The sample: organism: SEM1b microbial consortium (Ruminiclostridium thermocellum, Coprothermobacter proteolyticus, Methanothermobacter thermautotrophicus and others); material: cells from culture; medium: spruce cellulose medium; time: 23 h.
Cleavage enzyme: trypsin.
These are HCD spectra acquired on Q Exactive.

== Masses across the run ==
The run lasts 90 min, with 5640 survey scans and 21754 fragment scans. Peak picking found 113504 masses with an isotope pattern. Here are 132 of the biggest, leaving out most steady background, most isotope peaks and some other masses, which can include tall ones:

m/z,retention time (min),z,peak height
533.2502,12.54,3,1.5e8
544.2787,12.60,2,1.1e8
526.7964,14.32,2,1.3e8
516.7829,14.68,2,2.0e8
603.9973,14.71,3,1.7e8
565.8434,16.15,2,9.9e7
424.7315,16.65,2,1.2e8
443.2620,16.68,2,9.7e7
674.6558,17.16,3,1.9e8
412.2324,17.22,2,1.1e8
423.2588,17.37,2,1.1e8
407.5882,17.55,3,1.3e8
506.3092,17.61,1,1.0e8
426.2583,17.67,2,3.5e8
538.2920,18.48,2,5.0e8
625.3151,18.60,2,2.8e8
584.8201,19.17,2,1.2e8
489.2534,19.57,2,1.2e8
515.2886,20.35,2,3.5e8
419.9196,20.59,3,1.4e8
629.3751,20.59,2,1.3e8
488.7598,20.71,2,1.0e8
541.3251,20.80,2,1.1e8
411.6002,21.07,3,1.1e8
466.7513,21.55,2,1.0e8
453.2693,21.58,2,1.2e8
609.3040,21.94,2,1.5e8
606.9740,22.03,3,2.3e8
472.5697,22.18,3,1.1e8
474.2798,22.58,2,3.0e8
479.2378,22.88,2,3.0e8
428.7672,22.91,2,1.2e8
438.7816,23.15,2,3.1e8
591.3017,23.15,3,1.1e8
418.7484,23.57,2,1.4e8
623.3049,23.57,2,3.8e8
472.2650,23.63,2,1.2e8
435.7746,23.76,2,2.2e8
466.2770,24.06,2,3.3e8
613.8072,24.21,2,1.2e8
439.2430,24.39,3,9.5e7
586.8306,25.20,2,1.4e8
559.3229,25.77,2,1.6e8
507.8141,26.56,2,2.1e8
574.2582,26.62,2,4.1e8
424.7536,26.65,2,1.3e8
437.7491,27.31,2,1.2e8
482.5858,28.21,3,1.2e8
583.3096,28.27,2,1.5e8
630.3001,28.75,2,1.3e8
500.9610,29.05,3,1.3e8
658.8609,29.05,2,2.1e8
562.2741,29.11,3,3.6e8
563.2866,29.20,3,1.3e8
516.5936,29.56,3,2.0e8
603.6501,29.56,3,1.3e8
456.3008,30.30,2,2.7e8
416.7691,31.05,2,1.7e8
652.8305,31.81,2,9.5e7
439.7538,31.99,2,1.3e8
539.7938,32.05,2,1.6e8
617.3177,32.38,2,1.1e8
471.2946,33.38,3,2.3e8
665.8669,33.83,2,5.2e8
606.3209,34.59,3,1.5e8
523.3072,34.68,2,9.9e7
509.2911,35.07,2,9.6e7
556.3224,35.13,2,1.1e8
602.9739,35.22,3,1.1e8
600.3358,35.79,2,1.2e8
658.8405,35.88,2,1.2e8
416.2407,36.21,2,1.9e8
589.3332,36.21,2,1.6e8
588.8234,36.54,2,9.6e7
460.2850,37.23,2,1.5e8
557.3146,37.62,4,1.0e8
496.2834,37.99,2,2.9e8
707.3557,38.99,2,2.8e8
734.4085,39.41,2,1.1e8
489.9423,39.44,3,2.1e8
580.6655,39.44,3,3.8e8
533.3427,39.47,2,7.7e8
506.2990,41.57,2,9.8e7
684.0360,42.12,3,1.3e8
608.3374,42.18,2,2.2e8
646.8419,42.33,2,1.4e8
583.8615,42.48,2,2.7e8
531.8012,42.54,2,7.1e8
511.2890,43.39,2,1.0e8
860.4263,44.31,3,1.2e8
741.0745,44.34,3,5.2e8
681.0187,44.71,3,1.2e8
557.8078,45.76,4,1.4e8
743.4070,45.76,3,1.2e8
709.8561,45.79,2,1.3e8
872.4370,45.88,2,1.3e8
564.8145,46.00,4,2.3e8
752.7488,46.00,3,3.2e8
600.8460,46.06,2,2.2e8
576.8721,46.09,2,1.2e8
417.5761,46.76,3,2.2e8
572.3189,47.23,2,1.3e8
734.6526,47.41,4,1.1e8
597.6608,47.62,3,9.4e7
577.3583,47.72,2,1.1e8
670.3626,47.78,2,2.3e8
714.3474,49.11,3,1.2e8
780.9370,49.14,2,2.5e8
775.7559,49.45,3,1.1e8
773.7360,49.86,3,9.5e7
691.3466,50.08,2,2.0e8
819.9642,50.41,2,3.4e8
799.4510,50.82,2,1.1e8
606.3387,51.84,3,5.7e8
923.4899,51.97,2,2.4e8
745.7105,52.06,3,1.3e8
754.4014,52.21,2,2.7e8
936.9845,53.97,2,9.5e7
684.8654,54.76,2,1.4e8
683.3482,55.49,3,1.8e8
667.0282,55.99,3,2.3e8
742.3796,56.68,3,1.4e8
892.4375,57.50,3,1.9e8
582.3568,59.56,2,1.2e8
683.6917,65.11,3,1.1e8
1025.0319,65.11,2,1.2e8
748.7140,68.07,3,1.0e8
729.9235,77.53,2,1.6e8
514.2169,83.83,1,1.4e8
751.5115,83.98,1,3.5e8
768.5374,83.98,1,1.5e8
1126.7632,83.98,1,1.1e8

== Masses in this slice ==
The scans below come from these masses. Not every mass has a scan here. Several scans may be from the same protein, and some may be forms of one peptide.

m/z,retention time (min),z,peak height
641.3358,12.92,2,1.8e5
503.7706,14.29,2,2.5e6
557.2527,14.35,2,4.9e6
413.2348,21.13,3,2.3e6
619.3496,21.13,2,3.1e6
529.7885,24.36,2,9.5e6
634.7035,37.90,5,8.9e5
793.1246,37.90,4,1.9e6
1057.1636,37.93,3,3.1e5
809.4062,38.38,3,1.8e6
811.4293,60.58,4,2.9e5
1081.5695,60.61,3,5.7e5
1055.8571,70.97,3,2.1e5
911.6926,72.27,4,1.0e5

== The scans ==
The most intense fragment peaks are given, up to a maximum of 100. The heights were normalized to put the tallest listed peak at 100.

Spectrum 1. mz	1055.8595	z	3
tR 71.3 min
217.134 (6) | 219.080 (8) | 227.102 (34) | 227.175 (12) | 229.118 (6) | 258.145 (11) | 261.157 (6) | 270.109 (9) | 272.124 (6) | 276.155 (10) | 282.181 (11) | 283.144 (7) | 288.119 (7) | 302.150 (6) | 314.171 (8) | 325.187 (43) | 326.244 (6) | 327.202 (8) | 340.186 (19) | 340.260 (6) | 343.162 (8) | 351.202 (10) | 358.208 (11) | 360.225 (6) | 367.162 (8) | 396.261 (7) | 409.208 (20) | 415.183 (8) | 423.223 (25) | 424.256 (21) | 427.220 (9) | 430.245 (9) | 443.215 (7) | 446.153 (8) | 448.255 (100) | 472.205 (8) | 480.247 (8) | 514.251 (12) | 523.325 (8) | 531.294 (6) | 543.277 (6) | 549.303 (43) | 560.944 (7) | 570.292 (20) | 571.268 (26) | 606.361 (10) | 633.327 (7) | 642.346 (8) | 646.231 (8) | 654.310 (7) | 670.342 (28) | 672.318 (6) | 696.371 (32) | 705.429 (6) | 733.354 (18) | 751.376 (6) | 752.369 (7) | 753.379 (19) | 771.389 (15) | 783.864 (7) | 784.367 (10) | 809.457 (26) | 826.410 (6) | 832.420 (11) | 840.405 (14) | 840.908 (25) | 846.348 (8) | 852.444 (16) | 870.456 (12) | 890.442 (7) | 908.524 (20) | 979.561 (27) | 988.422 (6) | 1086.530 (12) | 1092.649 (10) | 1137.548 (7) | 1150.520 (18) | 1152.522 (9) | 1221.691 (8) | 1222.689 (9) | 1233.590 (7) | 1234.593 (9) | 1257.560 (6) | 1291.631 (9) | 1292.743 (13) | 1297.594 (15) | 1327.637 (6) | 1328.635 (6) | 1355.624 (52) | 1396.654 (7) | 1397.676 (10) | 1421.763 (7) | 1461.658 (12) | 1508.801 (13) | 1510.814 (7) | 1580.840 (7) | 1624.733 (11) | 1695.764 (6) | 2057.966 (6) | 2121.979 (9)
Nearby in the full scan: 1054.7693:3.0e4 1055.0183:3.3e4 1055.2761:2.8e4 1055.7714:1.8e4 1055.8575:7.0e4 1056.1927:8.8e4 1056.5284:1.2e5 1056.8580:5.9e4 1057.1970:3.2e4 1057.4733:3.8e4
Possible identities:
  VVEDAGVTVTDNDAEAASEAEIAVLFTPFGK (confidence 0.98)
Protein: 5,10-methenyltetrahydromethanopterin hydrogenase (HA285_01090, A0A7J4MUD6, Methanothermobacter thermautotrophicus)
Interpreted peaks: 351.202 y3, 448.255 y4, 549.303 y5, 696.371 y6, 809.457 y7, 908.524 y8, 979.561 y9, 1092.649 y10, 1221.691 y11, 1421.763 y13, 1508.801 y14, 443.215 b4, 514.251 b5, 571.268 b6, 670.342 b7, 771.389 b8, 870.456 b9, 1086.530 b11, 430.245 y4-H2O, 531.294 y5-H2O, 753.379 b8-H2O, 852.444 b9-H2O, 1297.594 b13-H2O, 543.277 a6, 642.346 a7, 258.145 GVT internal, 270.109 ASE-H2O internal, 272.124 AEA internal, 288.119 ASE internal, 302.150 PFG internal, 314.171 AEI internal, 343.162 DAGV internal, 360.225 VLF internal, 415.183 VEDA internal, 446.153 TDND internal, 1222.689 y11 M+1

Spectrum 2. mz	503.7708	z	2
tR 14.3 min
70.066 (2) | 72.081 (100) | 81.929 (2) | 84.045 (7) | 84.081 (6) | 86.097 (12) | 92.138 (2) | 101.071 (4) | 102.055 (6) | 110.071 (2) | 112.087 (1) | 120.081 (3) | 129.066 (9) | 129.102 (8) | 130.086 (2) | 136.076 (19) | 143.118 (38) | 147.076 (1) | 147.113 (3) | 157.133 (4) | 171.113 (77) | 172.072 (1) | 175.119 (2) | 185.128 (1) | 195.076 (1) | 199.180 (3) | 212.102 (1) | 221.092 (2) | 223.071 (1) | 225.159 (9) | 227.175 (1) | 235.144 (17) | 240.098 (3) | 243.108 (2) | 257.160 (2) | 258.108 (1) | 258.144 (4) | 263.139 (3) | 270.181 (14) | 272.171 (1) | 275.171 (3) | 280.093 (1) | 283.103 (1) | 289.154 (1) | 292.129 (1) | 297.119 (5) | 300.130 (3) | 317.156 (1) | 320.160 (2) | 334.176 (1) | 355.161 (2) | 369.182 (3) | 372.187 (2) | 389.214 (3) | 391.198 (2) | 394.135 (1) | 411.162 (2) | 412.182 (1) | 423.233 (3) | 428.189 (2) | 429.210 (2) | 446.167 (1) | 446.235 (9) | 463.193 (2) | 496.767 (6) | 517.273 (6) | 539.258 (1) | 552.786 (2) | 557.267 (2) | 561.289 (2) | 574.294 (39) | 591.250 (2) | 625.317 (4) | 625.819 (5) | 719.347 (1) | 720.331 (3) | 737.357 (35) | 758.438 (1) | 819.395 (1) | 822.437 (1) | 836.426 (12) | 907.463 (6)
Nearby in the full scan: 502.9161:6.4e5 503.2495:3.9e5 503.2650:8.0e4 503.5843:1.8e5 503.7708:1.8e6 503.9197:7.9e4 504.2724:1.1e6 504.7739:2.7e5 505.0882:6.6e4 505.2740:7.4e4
Possible identities:
  VAVYGAGNQK (confidence 0.99)
Protein: 5,10-methenyltetrahydromethanopterin hydrogenase (HA285_01090, A0A7J4MUD6, Methanothermobacter thermautotrophicus)
Interpreted peaks: 147.113 y1, 275.171 y2, 389.214 y3, 446.235 y4, 517.273 y5, 574.294 y6, 737.357 y7, 369.182 y7^2, 836.426 y8, 907.463 y9, 171.113 b2, 270.181 b3, 129.102 y1-H2O, 130.086 y1-NH3, 257.160 y2-H2O, 258.144 y2-NH3, 372.187 y3-NH3, 429.210 y4-NH3, 557.267 y6-NH3, 720.331 y7-NH3, 819.395 y8-NH3, 143.118 a2, 129.066 GA internal, 172.072 GN internal, 221.092 YG internal, 235.144 VY-CO internal, 243.108 NQ internal, 263.139 VY internal, 292.129 YGA internal, 300.130 GNQ internal, 320.160 VYG internal, 334.176 AVY internal, 391.198 AVYG internal, 72.081 immonium V, 84.045 immonium Q-NH3, 84.081 immonium K-NH3, 101.071 immonium Q, 136.076 immonium Y

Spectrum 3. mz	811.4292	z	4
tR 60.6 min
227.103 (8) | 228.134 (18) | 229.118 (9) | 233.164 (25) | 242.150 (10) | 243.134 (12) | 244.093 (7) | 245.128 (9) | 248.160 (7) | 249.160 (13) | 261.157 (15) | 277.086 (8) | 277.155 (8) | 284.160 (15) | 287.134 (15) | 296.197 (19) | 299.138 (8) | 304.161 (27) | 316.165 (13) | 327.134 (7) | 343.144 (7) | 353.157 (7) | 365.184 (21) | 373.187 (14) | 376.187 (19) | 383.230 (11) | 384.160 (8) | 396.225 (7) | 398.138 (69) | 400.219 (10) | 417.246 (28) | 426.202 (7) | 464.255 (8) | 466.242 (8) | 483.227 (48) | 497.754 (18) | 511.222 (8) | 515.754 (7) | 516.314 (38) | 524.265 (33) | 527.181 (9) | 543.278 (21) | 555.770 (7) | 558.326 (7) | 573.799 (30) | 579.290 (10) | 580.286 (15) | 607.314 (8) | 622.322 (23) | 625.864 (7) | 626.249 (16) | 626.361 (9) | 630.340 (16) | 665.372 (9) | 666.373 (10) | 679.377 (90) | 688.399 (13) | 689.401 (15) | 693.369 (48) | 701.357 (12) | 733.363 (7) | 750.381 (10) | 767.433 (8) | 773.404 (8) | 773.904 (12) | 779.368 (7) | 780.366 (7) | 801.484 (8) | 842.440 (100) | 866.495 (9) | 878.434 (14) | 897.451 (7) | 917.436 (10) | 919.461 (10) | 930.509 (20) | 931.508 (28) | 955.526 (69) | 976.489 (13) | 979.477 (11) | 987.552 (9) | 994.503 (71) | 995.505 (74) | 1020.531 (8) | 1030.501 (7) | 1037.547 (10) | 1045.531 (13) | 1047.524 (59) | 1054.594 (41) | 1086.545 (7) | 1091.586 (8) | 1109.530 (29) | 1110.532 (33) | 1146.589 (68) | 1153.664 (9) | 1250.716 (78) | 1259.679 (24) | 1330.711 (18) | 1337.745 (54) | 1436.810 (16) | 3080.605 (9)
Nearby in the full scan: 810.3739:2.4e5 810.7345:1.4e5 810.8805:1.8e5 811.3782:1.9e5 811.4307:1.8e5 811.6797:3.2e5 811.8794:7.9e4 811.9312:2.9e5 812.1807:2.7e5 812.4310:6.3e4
Possible identities:
  NITNHLPEGAVIANTC[Carbamidomethyl]TVSPVVLYYVLER (confidence 0.99)
Protein: 5,10-methenyltetrahydromethanopterin hydrogenase (HA285_01090, A0A7J4MUD6, Methanothermobacter thermautotrophicus)
Interpreted peaks: 304.161 y2, 417.246 y3, 516.314 y4, 679.377 y5, 842.440 y6, 955.526 y7, 1054.594 y8, 1153.664 y9, 1250.716 y10, 625.864 y10^2, 1337.745 y11, 1436.810 y12, 228.134 b2, 580.286 b5, 693.369 b6, 919.461 b8, 976.489 b9, 1047.524 b10, 524.265 b10^2, 1146.589 b11, 573.799 b11^2, 1259.679 b12, 630.340 b12^2, 1330.711 b13, 773.404 b15^2, 287.134 y2-NH3, 400.219 y3-NH3, 426.202 b4-NH3, 1030.501 b10-NH3, 515.754 b10-NH3^2, 1086.545 b21-NH3^2, 665.372 a6, 227.103 PE internal, 243.134 LE internal, 249.160 LY-CO internal, 277.155 LY internal, 284.160 VSP internal, 296.197 PVV internal, 299.138 YY-CO internal, 327.134 YY internal, 353.157 TNH internal, 383.230 VSPV internal, 466.242 ITNH internal, 626.361 y10^2 M+1, 773.904 b15^2 M+1

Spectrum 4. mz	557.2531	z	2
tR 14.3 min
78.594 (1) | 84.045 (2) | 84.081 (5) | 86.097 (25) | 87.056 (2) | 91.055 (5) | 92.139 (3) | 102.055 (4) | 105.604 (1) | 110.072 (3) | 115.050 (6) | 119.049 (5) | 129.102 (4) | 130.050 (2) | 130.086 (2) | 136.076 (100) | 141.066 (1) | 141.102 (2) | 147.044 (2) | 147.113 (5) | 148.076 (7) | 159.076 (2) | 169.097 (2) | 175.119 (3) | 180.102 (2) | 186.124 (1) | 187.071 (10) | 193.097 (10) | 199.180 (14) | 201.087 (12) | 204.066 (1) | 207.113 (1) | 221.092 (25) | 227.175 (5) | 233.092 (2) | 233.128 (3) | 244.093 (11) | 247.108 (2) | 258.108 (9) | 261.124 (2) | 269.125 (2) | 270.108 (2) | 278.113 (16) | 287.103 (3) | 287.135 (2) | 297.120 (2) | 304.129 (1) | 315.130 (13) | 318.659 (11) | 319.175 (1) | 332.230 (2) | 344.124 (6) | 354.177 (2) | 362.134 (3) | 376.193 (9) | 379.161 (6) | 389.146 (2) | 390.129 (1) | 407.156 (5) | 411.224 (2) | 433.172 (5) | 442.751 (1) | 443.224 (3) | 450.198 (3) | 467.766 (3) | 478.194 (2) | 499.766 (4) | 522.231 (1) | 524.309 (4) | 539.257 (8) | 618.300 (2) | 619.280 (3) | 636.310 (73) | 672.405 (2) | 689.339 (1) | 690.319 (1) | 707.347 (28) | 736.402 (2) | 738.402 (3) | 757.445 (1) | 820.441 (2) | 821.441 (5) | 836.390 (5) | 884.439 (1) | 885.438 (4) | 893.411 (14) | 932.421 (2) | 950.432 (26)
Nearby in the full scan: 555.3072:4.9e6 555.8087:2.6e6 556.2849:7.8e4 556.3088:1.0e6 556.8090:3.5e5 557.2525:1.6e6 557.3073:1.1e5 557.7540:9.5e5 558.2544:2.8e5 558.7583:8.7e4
Possible identities:
  YGGEAPYGGSR (confidence 0.99)
Protein: 5,10-methenyltetrahydromethanopterin hydrogenase (HA285_01090, A0A7J4MUD6, Methanothermobacter thermautotrophicus)
Interpreted peaks: 175.119 y1, 319.175 y3, 376.193 y4, 539.257 y5, 636.310 y6, 318.659 y6^2, 707.347 y7, 354.177 y7^2, 836.390 y8, 893.411 y9, 950.432 y10, 221.092 b2, 278.113 b3, 407.156 b4, 478.194 b5, 522.231 y5-NH3, 261.124 y5-H2O^2, 618.300 y6-H2O, 619.280 y6-NH3, 689.339 y7-H2O, 690.319 y7-NH3, 932.421 y10-H2O, 389.146 b4-H2O, 193.097 a2, 379.161 a4, 450.198 a5, 87.056 GG-CO internal, 115.050 GG internal, 141.102 AP-CO internal, 159.076 GE-CO internal, 169.097 AP internal, 187.071 GE internal, 201.087 EA internal, 244.093 GGE internal, 258.108 GEA internal, 315.130 GGEA internal, 84.045 immonium E-H2O, 102.055 immonium E, 136.076 immonium Y

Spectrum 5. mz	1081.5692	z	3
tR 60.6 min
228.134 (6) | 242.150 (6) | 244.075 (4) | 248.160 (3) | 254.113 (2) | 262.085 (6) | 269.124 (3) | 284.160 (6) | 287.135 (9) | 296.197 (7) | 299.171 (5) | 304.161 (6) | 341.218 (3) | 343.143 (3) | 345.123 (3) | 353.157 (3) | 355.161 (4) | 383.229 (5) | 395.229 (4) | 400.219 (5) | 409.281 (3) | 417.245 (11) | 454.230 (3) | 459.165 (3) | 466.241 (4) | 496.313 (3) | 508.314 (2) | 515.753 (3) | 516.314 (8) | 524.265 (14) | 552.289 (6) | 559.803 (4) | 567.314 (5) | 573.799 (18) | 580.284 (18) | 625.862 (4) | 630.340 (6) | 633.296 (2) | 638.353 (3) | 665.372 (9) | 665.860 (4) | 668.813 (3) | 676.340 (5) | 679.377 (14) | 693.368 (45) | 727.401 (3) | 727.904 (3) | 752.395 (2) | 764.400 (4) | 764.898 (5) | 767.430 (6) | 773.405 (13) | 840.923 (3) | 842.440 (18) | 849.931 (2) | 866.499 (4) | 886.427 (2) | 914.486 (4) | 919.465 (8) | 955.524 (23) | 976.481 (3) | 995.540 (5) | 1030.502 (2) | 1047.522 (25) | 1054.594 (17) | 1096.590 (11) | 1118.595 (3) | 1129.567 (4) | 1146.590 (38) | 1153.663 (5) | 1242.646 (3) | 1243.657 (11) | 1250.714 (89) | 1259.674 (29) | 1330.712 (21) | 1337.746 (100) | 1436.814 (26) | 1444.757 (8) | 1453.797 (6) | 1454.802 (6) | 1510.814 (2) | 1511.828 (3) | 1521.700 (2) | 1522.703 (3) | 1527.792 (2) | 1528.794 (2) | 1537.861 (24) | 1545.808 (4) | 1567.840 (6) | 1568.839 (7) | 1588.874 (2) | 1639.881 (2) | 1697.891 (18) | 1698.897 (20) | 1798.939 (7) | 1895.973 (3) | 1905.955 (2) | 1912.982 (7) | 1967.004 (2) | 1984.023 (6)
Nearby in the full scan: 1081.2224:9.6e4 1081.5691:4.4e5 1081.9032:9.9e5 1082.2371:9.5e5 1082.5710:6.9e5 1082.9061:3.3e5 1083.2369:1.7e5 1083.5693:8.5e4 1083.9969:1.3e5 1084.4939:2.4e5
The same neutral mass as scan 3, in a different charge state and at about the same time. The peaks in common include scan 3's y6, y7, y8, y9, y10, y10^2, y11 and y12.
Possible identities:
  NITNHLPEGAVIANTC[Carbamidomethyl]TVSPVVLYYVLER (confidence 0.98)
Protein: 5,10-methenyltetrahydromethanopterin hydrogenase (HA285_01090, A0A7J4MUD6, Methanothermobacter thermautotrophicus)
Interpreted peaks: 304.161 y2, 417.245 y3, 516.314 y4, 679.377 y5, 842.440 y6, 955.524 y7, 1054.594 y8, 1153.663 y9, 1250.714 y10, 625.862 y10^2, 1337.746 y11, 1436.814 y12, 1537.861 y13, 1697.891 y14, 1798.939 y15, 1912.982 y16, 1984.023 y17, 228.134 b2, 580.284 b5, 693.368 b6, 919.465 b8, 976.481 b9, 1047.522 b10, 524.265 b10^2, 1146.590 b11, 573.799 b11^2, 1259.674 b12, 630.340 b12^2, 1330.712 b13, 665.860 b13^2, 1444.757 b14, 1545.808 b15, 773.405 b15^2, 1905.955 b18, 287.135 y2-NH3, 400.219 y3-NH3, 1895.973 y16-NH3, 1967.004 y17-NH3, 676.340 b6-NH3, 1030.502 b10-NH3, 515.753 b10-NH3^2, 1129.567 b11-NH3, 1242.646 b12-NH3, 1527.792 b15-H2O, 764.400 b15-H2O^2, 764.898 b15-NH3^2, 552.289 a5, 665.372 a6, 1118.595 a11, 244.075 TC[Carbamidomethyl]-H2O internal, 262.085 TC[Carbamidomethyl] internal, 284.160 VSP internal, 296.197 PVV internal, 299.171 IAN internal, 341.218 GAVI internal, 353.157 TNH internal, 355.161 PEGA internal, 383.229 VSPV internal, 409.281 PVVL internal, 454.230 PEGAV internal, 466.241 ITNH internal, 567.314 PEGAVI internal, 1528.794 b15-H2O M+1, 1698.897 y14 M+1

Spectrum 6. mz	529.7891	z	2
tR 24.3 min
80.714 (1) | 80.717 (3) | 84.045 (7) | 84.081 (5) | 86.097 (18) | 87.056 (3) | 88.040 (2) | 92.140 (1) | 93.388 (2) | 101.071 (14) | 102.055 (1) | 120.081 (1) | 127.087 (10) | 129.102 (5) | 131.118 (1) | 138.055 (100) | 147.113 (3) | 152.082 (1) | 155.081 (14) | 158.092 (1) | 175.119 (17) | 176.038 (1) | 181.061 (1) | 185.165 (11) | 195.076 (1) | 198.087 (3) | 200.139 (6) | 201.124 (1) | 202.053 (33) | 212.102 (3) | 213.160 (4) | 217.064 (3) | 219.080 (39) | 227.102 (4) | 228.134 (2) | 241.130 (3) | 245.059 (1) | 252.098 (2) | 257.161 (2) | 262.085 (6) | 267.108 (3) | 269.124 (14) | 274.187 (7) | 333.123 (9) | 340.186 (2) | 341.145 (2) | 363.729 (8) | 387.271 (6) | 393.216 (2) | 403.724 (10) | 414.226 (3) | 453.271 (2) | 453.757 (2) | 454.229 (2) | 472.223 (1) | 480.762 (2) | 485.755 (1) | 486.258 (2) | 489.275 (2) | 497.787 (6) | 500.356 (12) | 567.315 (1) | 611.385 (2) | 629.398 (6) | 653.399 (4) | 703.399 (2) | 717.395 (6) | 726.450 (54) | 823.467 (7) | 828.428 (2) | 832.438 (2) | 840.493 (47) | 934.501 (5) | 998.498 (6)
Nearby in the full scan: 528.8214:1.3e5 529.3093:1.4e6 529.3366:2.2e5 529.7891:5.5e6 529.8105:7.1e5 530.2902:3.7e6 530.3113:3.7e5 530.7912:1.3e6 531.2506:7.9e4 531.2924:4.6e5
Possible identities:
  AM[Oxidation]NPELLVR (confidence 0.99)
Protein: 5,10-methenyltetrahydromethanopterin hydrogenase (HA285_01090, A0A7J4MUD6, Methanothermobacter thermautotrophicus)
Interpreted peaks: 175.119 y1, 274.187 y2, 387.271 y3, 500.356 y4, 629.398 y5, 726.450 y6, 363.729 y6^2, 840.493 y7, 219.080 b2, 333.123 b3, 158.092 y1-NH3, 257.161 y2-NH3, 611.385 y5-H2O, 823.467 y7-NH3, 485.755 y8-NH3^2, 155.081 b2-CH4SO, 269.124 b3-CH4SO, 497.787 prec-CH4SO^2, 185.165 LV-CO internal, 212.102 NP internal, 213.160 LV internal, 227.102 PE internal, 262.085 M[Oxidation]N internal, 340.186 PEL internal, 341.145 NPE internal, 453.271 PELL internal, 454.229 NPEL internal, 84.045 immonium E-H2O, 86.097 immonium L/I, 87.056 immonium N, 102.055 immonium E, 486.258 y8-NH3^2 M+1

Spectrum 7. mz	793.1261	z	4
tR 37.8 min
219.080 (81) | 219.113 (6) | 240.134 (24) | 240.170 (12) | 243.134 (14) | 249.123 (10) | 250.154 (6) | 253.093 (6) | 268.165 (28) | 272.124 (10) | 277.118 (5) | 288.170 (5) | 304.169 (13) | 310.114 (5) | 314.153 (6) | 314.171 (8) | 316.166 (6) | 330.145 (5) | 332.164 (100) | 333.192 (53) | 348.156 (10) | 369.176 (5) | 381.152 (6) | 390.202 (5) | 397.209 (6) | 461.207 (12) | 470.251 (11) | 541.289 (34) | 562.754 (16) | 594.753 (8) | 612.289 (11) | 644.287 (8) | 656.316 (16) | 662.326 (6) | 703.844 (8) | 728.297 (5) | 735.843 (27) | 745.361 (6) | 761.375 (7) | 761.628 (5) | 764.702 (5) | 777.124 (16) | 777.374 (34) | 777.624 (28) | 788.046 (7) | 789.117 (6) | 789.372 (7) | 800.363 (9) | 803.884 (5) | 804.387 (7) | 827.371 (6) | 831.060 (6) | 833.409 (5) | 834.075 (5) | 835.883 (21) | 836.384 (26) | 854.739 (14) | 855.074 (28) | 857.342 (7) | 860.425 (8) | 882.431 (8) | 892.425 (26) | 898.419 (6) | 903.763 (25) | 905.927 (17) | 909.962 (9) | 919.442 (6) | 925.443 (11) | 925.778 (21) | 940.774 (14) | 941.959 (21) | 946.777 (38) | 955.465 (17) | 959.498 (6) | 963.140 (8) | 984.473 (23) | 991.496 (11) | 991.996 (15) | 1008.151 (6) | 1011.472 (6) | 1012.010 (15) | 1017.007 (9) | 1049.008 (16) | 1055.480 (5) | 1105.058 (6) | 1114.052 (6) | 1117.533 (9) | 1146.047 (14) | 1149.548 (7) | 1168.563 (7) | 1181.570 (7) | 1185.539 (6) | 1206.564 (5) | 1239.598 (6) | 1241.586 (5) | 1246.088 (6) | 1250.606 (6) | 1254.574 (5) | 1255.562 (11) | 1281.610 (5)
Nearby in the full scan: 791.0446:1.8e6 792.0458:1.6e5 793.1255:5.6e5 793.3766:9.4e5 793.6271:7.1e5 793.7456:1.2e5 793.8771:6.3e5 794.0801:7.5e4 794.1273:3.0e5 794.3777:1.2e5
Possible identities:
  M[Oxidation]AIEFAEAGHDVVLAEPARDM[Oxidation]LDDAHWK (confidence 0.99)
Protein: 5,10-methenyltetrahydromethanopterin hydrogenase (HA285_01090, A0A7J4MUD6, Methanothermobacter thermautotrophicus)
Interpreted peaks: 333.192 y2, 470.251 y3, 541.289 y4, 656.316 y5, 735.843 y12^2, 800.363 y13^2, 835.883 y14^2, 892.425 y15^2, 941.959 y16^2, 991.496 y17^2, 1049.008 y18^2, 1117.533 y19^2, 745.361 y19^3, 1146.047 y20^2, 1181.570 y21^2, 788.046 y21^3, 1246.088 y22^2, 831.060 y22^3, 1281.610 y23^2, 854.739 y23^3, 903.763 y24^3, 946.777 y25^3, 984.473 y26^3, 1008.151 y27^3, 219.080 b2, 332.164 b3, 461.207 b4, 594.753 b11^2, 644.287 b12^2, 316.166 y2-NH3, 703.844 y12-CH4SO^2, 803.884 y14-CH4SO^2, 827.371 y14-NH3^2, 860.425 y15-CH4SO^2, 909.962 y16-CH4SO^2, 959.498 y17-CH4SO^2, 1017.007 y18-CH4SO^2, 1114.052 y20-CH4SO^2, 268.165 b3-CH4SO, 314.153 b3-H2O, 397.209 b4-CH4SO, 925.443 b18-H2O^2, 304.169 a3, 777.124 prec-CH4SO^4, 219.113 FA internal, 243.134 IE internal, 249.123 EF-CO internal, 253.093 HD internal, 272.124 AEA internal, 277.118 EF internal, 310.114 GHD internal, 314.171 AIE internal, 330.145 EFA-H2O internal, 348.156 EFA internal, 369.176 AEPA internal, 381.152 AGHD internal, 390.202 IEF internal, 777.374 prec-CH4SO^4 M+1, 777.624 prec-CH4SO^4 M+2, 804.387 y14-CH4SO^2 M+1, 836.384 y14^2 M+1, 855.074 y23^3 M+1, 991.996 y17^2 M+1

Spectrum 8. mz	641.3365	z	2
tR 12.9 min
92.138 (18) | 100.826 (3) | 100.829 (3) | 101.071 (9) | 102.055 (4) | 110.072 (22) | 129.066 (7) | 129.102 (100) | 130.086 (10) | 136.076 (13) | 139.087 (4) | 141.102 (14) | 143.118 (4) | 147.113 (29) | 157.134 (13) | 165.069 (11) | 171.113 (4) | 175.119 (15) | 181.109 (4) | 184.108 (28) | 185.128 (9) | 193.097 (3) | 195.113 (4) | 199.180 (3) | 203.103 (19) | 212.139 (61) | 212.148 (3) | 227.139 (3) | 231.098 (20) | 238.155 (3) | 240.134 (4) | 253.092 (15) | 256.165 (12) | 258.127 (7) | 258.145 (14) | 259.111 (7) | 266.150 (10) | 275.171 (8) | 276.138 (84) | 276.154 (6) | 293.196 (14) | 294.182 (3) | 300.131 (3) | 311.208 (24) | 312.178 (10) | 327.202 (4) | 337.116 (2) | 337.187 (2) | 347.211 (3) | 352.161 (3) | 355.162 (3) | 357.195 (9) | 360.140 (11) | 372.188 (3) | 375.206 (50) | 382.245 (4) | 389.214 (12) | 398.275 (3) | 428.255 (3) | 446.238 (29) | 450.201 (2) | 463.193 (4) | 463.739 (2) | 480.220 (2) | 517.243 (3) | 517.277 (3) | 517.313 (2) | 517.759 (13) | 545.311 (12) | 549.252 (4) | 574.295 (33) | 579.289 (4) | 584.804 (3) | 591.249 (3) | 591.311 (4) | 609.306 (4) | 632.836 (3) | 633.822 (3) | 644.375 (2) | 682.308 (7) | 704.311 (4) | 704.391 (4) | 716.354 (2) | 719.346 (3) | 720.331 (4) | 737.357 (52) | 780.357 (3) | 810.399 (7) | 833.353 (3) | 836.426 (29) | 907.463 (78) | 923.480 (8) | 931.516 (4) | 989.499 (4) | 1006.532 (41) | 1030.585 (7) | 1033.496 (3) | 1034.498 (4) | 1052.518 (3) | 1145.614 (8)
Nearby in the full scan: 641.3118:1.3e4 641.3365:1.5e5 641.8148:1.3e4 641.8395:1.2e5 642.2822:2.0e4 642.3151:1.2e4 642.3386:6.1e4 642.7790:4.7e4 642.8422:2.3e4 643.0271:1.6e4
Compared with scan 2, this peptide measures about 275.13 Da heavier. Recurring here: that scan's y1, y2, y3, y5, y6, y7 and y9. Shifted by that mass: scan 2's b2 to 446.238 (b4 here), b3 to 545.311 (b5 here).
Possible identities:
  M[Oxidation]KVAVYGAGNQK (confidence 0.99)
Protein: 5,10-methenyltetrahydromethanopterin hydrogenase (HA285_01090, A0A7J4MUD6, Methanothermobacter thermautotrophicus)
Interpreted peaks: 147.113 y1, 275.171 y2, 389.214 y3, 517.277 y5, 574.295 y6, 737.357 y7, 907.463 y9, 1006.532 y10, 276.138 b2, 375.206 b3, 446.238 b4, 545.311 b5, 836.426 b8, 129.102 y1-H2O, 130.086 y1-NH3, 258.145 y2-NH3, 372.188 y3-NH3, 720.331 y7-NH3, 212.139 b2-CH4SO, 258.127 b2-H2O, 259.111 b2-NH3, 311.208 b3-CH4SO, 357.195 b3-H2O, 382.245 b4-CH4SO, 644.375 b6-CH4SO, 347.211 a3, 517.313 a5, 129.066 GA internal, 143.118 VA-CO internal, 171.113 VA internal, 300.131 GNQ internal, 398.275 KVAV internal, 101.071 immonium Q, 136.076 immonium Y
Further peaks fit a co-eluting peptide: TEELKDYQEK (2+), giving 231.098 b2, 276.154 y2, 360.140 b3, 682.308 y5, 810.399 y6, 923.480 y7

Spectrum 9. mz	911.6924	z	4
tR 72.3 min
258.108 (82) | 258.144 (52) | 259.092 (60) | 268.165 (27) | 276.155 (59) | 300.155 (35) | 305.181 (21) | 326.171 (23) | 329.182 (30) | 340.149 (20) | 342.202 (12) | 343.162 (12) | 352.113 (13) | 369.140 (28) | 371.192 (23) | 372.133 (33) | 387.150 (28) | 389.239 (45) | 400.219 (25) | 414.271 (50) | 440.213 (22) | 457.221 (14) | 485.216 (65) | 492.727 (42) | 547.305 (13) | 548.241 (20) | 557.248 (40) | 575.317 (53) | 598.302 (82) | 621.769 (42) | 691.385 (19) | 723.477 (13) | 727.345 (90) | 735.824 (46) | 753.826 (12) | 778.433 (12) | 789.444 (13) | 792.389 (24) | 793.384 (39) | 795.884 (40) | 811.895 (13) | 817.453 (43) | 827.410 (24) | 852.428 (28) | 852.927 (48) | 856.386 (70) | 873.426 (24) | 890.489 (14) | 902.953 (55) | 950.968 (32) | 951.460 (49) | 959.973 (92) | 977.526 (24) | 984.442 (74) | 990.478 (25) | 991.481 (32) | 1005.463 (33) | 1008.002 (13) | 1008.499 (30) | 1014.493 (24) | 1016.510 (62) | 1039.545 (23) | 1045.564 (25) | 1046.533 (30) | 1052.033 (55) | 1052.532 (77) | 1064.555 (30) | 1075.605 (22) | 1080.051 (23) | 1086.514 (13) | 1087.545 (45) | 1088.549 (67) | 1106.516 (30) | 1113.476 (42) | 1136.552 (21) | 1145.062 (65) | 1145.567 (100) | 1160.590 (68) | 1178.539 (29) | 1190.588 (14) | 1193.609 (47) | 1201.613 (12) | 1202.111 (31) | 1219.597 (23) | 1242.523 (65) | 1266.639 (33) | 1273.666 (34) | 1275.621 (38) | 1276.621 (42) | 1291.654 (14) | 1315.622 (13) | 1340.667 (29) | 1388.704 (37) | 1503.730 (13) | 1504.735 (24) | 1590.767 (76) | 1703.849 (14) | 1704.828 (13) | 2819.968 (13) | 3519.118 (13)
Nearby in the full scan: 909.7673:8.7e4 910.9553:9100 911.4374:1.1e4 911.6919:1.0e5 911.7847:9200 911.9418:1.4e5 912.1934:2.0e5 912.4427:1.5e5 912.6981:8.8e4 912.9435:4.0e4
Possible identities:
  SM[Oxidation]HLLEEQEELDAALNTLSDLDDEVNKWIEK (confidence 0.99)
Protein: 5,10-methenyltetrahydromethanopterin hydrogenase (HA285_01090, A0A7J4MUD6, Methanothermobacter thermautotrophicus)
Interpreted peaks: 276.155 y2, 389.239 y3, 575.317 y4, 817.453 y6, 1045.564 y8, 1160.590 y9, 1275.621 y10, 1388.704 y11, 1503.730 y12, 1590.767 y13, 795.884 y13^2, 1703.849 y14, 852.428 y14^2, 902.953 y15^2, 959.973 y16^2, 1016.510 y17^2, 1052.033 y18^2, 1087.545 y19^2, 1145.062 y20^2, 1201.613 y21^2, 372.133 b3, 485.216 b4, 598.302 b5, 727.345 b6, 856.386 b7, 984.442 b8, 492.727 b8^2, 1113.476 b9, 557.248 b9^2, 1242.523 b10, 621.769 b10^2, 735.824 b12^2, 258.144 y2-H2O, 950.968 y16-H2O^2, 951.460 y16-NH3^2, 1008.002 y17-NH3^2, 1136.552 y20-NH3^2, 792.389 b7-CH4SO, 548.241 b9-H2O^2, 457.221 a4, 258.108 EQ internal, 259.092 EE internal, 300.155 LDA internal, 329.182 LNT internal, 343.162 EVN internal, 369.140 EEQ-H2O internal, 371.192 LDAA internal, 387.150 EEQ internal, 400.219 ALNT internal, 852.927 y14^2 M+1, 1008.499 y17-NH3^2 M+1, 1052.532 y18^2 M+1, 1145.567 y20^2 M+1, 1202.111 y21^2 M+1, 1276.621 y10 M+1, 1504.735 y12 M+1

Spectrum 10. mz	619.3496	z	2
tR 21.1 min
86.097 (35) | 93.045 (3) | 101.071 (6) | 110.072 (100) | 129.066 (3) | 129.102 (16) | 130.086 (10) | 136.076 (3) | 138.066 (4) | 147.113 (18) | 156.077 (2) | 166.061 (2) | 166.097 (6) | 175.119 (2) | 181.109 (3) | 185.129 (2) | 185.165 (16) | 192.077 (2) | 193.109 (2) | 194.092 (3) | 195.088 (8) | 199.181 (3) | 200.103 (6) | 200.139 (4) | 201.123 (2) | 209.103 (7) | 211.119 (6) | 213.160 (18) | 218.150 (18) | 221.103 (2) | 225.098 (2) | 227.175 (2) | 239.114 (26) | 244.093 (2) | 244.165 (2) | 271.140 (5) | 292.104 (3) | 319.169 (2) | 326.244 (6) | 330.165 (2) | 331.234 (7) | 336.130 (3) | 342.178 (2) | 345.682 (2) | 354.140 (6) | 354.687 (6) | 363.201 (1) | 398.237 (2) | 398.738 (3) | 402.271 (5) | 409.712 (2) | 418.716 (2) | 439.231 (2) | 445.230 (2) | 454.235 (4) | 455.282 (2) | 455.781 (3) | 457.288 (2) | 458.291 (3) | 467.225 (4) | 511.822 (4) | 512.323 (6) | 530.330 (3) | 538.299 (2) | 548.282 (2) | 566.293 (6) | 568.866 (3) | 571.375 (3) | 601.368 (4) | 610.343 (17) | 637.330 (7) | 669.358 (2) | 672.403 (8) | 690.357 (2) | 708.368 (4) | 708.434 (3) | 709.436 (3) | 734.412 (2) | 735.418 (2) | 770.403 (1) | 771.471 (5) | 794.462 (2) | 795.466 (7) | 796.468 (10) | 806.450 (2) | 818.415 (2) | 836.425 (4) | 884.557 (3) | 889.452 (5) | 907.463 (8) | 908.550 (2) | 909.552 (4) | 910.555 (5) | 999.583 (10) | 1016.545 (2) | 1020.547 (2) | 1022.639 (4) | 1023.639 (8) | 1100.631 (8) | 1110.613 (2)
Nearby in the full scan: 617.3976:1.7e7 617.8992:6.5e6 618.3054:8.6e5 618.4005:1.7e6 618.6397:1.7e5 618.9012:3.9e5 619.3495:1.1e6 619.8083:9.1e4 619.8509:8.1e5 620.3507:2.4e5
Possible identities:
  HTDLVAAQALAK (confidence 0.99)
Protein: 5,10-methenyltetrahydromethanopterin hydrogenase (HA285_01090, A0A7J4MUD6, Methanothermobacter thermautotrophicus)
Interpreted peaks: 147.113 y1, 218.150 y2, 331.234 y3, 402.271 y4, 530.330 y5, 601.368 y6, 672.403 y7, 771.471 y8, 884.557 y9, 999.583 y10, 1100.631 y11, 239.114 b2, 354.140 b3, 467.225 b4, 566.293 b5, 637.330 b6, 319.169 b6^2, 708.368 b7, 354.687 b7^2, 836.425 b8, 418.716 b8^2, 907.463 b9, 454.235 b9^2, 1020.547 b10, 129.102 y1-H2O, 130.086 y1-NH3, 200.139 y2-H2O, 201.123 y2-NH3, 221.103 b2-H2O, 336.130 b3-H2O, 548.282 b5-H2O, 690.357 b7-H2O, 345.682 b7-H2O^2, 818.415 b8-H2O, 409.712 b8-H2O^2, 889.452 b9-H2O, 445.230 b9-H2O^2, 211.119 a2, 439.231 a4, 538.299 a5, 610.343 prec-H2O^2, 185.129 AL internal, 185.165 LV-CO internal, 200.103 AQ internal, 213.160 LV internal, 271.140 AAQ internal, 330.165 TDL internal, 342.178 AAQA internal, 86.097 immonium L/I, 101.071 immonium Q, 110.072 immonium H

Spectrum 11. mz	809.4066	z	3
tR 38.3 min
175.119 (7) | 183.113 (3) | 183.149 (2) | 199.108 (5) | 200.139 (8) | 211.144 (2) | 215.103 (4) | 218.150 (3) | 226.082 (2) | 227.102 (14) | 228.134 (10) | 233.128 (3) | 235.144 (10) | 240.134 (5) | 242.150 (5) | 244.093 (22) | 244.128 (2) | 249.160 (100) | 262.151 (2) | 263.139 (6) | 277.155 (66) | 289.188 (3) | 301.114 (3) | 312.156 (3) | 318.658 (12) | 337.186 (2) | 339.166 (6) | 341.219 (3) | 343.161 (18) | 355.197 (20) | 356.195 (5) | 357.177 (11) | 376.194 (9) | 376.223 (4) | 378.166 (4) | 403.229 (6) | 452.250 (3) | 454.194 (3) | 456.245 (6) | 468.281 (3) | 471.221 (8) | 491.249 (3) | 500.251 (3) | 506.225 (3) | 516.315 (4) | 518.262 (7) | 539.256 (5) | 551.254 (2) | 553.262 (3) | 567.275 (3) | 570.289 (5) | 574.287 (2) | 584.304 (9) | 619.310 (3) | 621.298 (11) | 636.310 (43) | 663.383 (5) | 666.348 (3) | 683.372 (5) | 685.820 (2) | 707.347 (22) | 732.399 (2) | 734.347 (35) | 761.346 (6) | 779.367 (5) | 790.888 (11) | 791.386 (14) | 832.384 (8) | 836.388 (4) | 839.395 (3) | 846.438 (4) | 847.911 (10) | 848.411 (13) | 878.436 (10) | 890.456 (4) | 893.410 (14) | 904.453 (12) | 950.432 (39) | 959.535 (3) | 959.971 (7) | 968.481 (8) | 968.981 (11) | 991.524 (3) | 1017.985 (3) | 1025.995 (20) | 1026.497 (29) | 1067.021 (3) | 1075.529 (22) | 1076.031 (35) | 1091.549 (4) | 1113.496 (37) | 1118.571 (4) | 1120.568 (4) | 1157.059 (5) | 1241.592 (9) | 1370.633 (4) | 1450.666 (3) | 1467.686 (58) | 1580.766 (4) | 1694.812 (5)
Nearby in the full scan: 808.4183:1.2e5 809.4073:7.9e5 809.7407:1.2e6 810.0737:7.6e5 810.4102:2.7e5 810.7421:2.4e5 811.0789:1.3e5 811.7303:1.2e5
Relative to scan 4, the neutral mass is about 1312.71 Da heavier. The peaks in common include that scan's y4, y5, y6, y6^2, y7, y8, y9 and y10.
Possible identities:
  LYVDQLNLPEKYGGEAPYGGSR (confidence 0.99)
Protein: 5,10-methenyltetrahydromethanopterin hydrogenase (HA285_01090, A0A7J4MUD6, Methanothermobacter thermautotrophicus)
Interpreted peaks: 175.119 y1, 262.151 y2, 376.194 y4, 539.256 y5, 636.310 y6, 318.658 y6^2, 707.347 y7, 836.388 y8, 893.410 y9, 950.432 y10, 1113.496 y11, 1241.592 y12, 621.298 y12^2, 1370.633 y13, 685.820 y13^2, 1467.686 y14, 734.347 y14^2, 1580.766 y15, 790.888 y15^2, 1694.812 y16, 847.911 y16^2, 904.453 y17^2, 968.481 y18^2, 1075.529 y20^2, 1157.059 y21^2, 277.155 b2, 376.223 b3, 491.249 b4, 619.310 b5, 732.399 b6, 846.438 b7, 1450.666 y14-NH3, 839.395 y16-NH3^2, 959.971 y18-NH3^2, 1067.021 y20-NH3^2, 249.160 a2, 183.149 LP-CO internal, 199.108 PE-CO internal, 200.139 LN-CO internal, 211.144 LP internal, 215.103 VD internal, 227.102 PE internal, 228.134 LN internal, 235.144 YV-CO internal, 242.150 QL internal, 244.093 DQ internal, 263.139 YV internal, 337.186 PEK-H2O internal, 341.219 LNL internal, 343.161 VDQ internal, 355.197 PEK internal, 356.195 QLN internal, 357.177 DQL internal, 378.166 YVD internal, 456.245 VDQL internal, 468.281 LPEK internal, 471.221 DQLN internal, 506.225 YVDQ internal, 518.262 PEKY internal, 791.386 y15^2 M+1, 848.411 y16^2 M+1, 968.981 y18^2 M+1, 1076.031 y20^2 M+1

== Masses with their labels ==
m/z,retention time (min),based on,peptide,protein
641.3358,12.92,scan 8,M[Oxidation]KVAVYGAGNQK,"5,10-methenyltetrahydromethanopterin hydrogenase (A0A7J4MUD6)"
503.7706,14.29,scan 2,VAVYGAGNQK,"5,10-methenyltetrahydromethanopterin hydrogenase (A0A7J4MUD6)"
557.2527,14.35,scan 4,YGGEAPYGGSR,"5,10-methenyltetrahydromethanopterin hydrogenase (A0A7J4MUD6)"
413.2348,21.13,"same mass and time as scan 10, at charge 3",HTDLVAAQALAK,"5,10-methenyltetrahydromethanopterin hydrogenase (A0A7J4MUD6)"
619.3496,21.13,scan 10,HTDLVAAQALAK,"5,10-methenyltetrahydromethanopterin hydrogenase (A0A7J4MUD6)"
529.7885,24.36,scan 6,AM[Oxidation]NPELLVR,"5,10-methenyltetrahydromethanopterin hydrogenase (A0A7J4MUD6)"
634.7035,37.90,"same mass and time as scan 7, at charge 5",M[Oxidation]AIEFAEAGHDVVLAEPARDM[Oxidation]LDDAHWK,"5,10-methenyltetrahydromethanopterin hydrogenase (A0A7J4MUD6)"
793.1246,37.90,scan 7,M[Oxidation]AIEFAEAGHDVVLAEPARDM[Oxidation]LDDAHWK,"5,10-methenyltetrahydromethanopterin hydrogenase (A0A7J4MUD6)"
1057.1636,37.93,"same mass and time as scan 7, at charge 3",M[Oxidation]AIEFAEAGHDVVLAEPARDM[Oxidation]LDDAHWK,"5,10-methenyltetrahydromethanopterin hydrogenase (A0A7J4MUD6)"
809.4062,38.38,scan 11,LYVDQLNLPEKYGGEAPYGGSR,"5,10-methenyltetrahydromethanopterin hydrogenase (A0A7J4MUD6)"
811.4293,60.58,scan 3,NITNHLPEGAVIANTC[Carbamidomethyl]TVSPVVLYYVLER,"5,10-methenyltetrahydromethanopterin hydrogenase (A0A7J4MUD6)"
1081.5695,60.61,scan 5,NITNHLPEGAVIANTC[Carbamidomethyl]TVSPVVLYYVLER,"5,10-methenyltetrahydromethanopterin hydrogenase (A0A7J4MUD6)"
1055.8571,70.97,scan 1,VVEDAGVTVTDNDAEAASEAEIAVLFTPFGK,"5,10-methenyltetrahydromethanopterin hydrogenase (A0A7J4MUD6)"
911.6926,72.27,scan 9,SM[Oxidation]HLLEEQEELDAALNTLSDLDDEVNKWIEK,"5,10-methenyltetrahydromethanopterin hydrogenase (A0A7J4MUD6)"

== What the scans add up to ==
- Scans 1, 2, 3, 4, 5, 6, 7, 8, 9, 10 and 11: 10 peptides of 5,10-methenyltetrahydromethanopterin hydrogenase (HA285_01090, A0A7J4MUD6, Methanothermobacter thermautotrophicus). These scans cover residues 1-93, 101-129, 259-267, 271-301 and 306-317 of its 341 residues.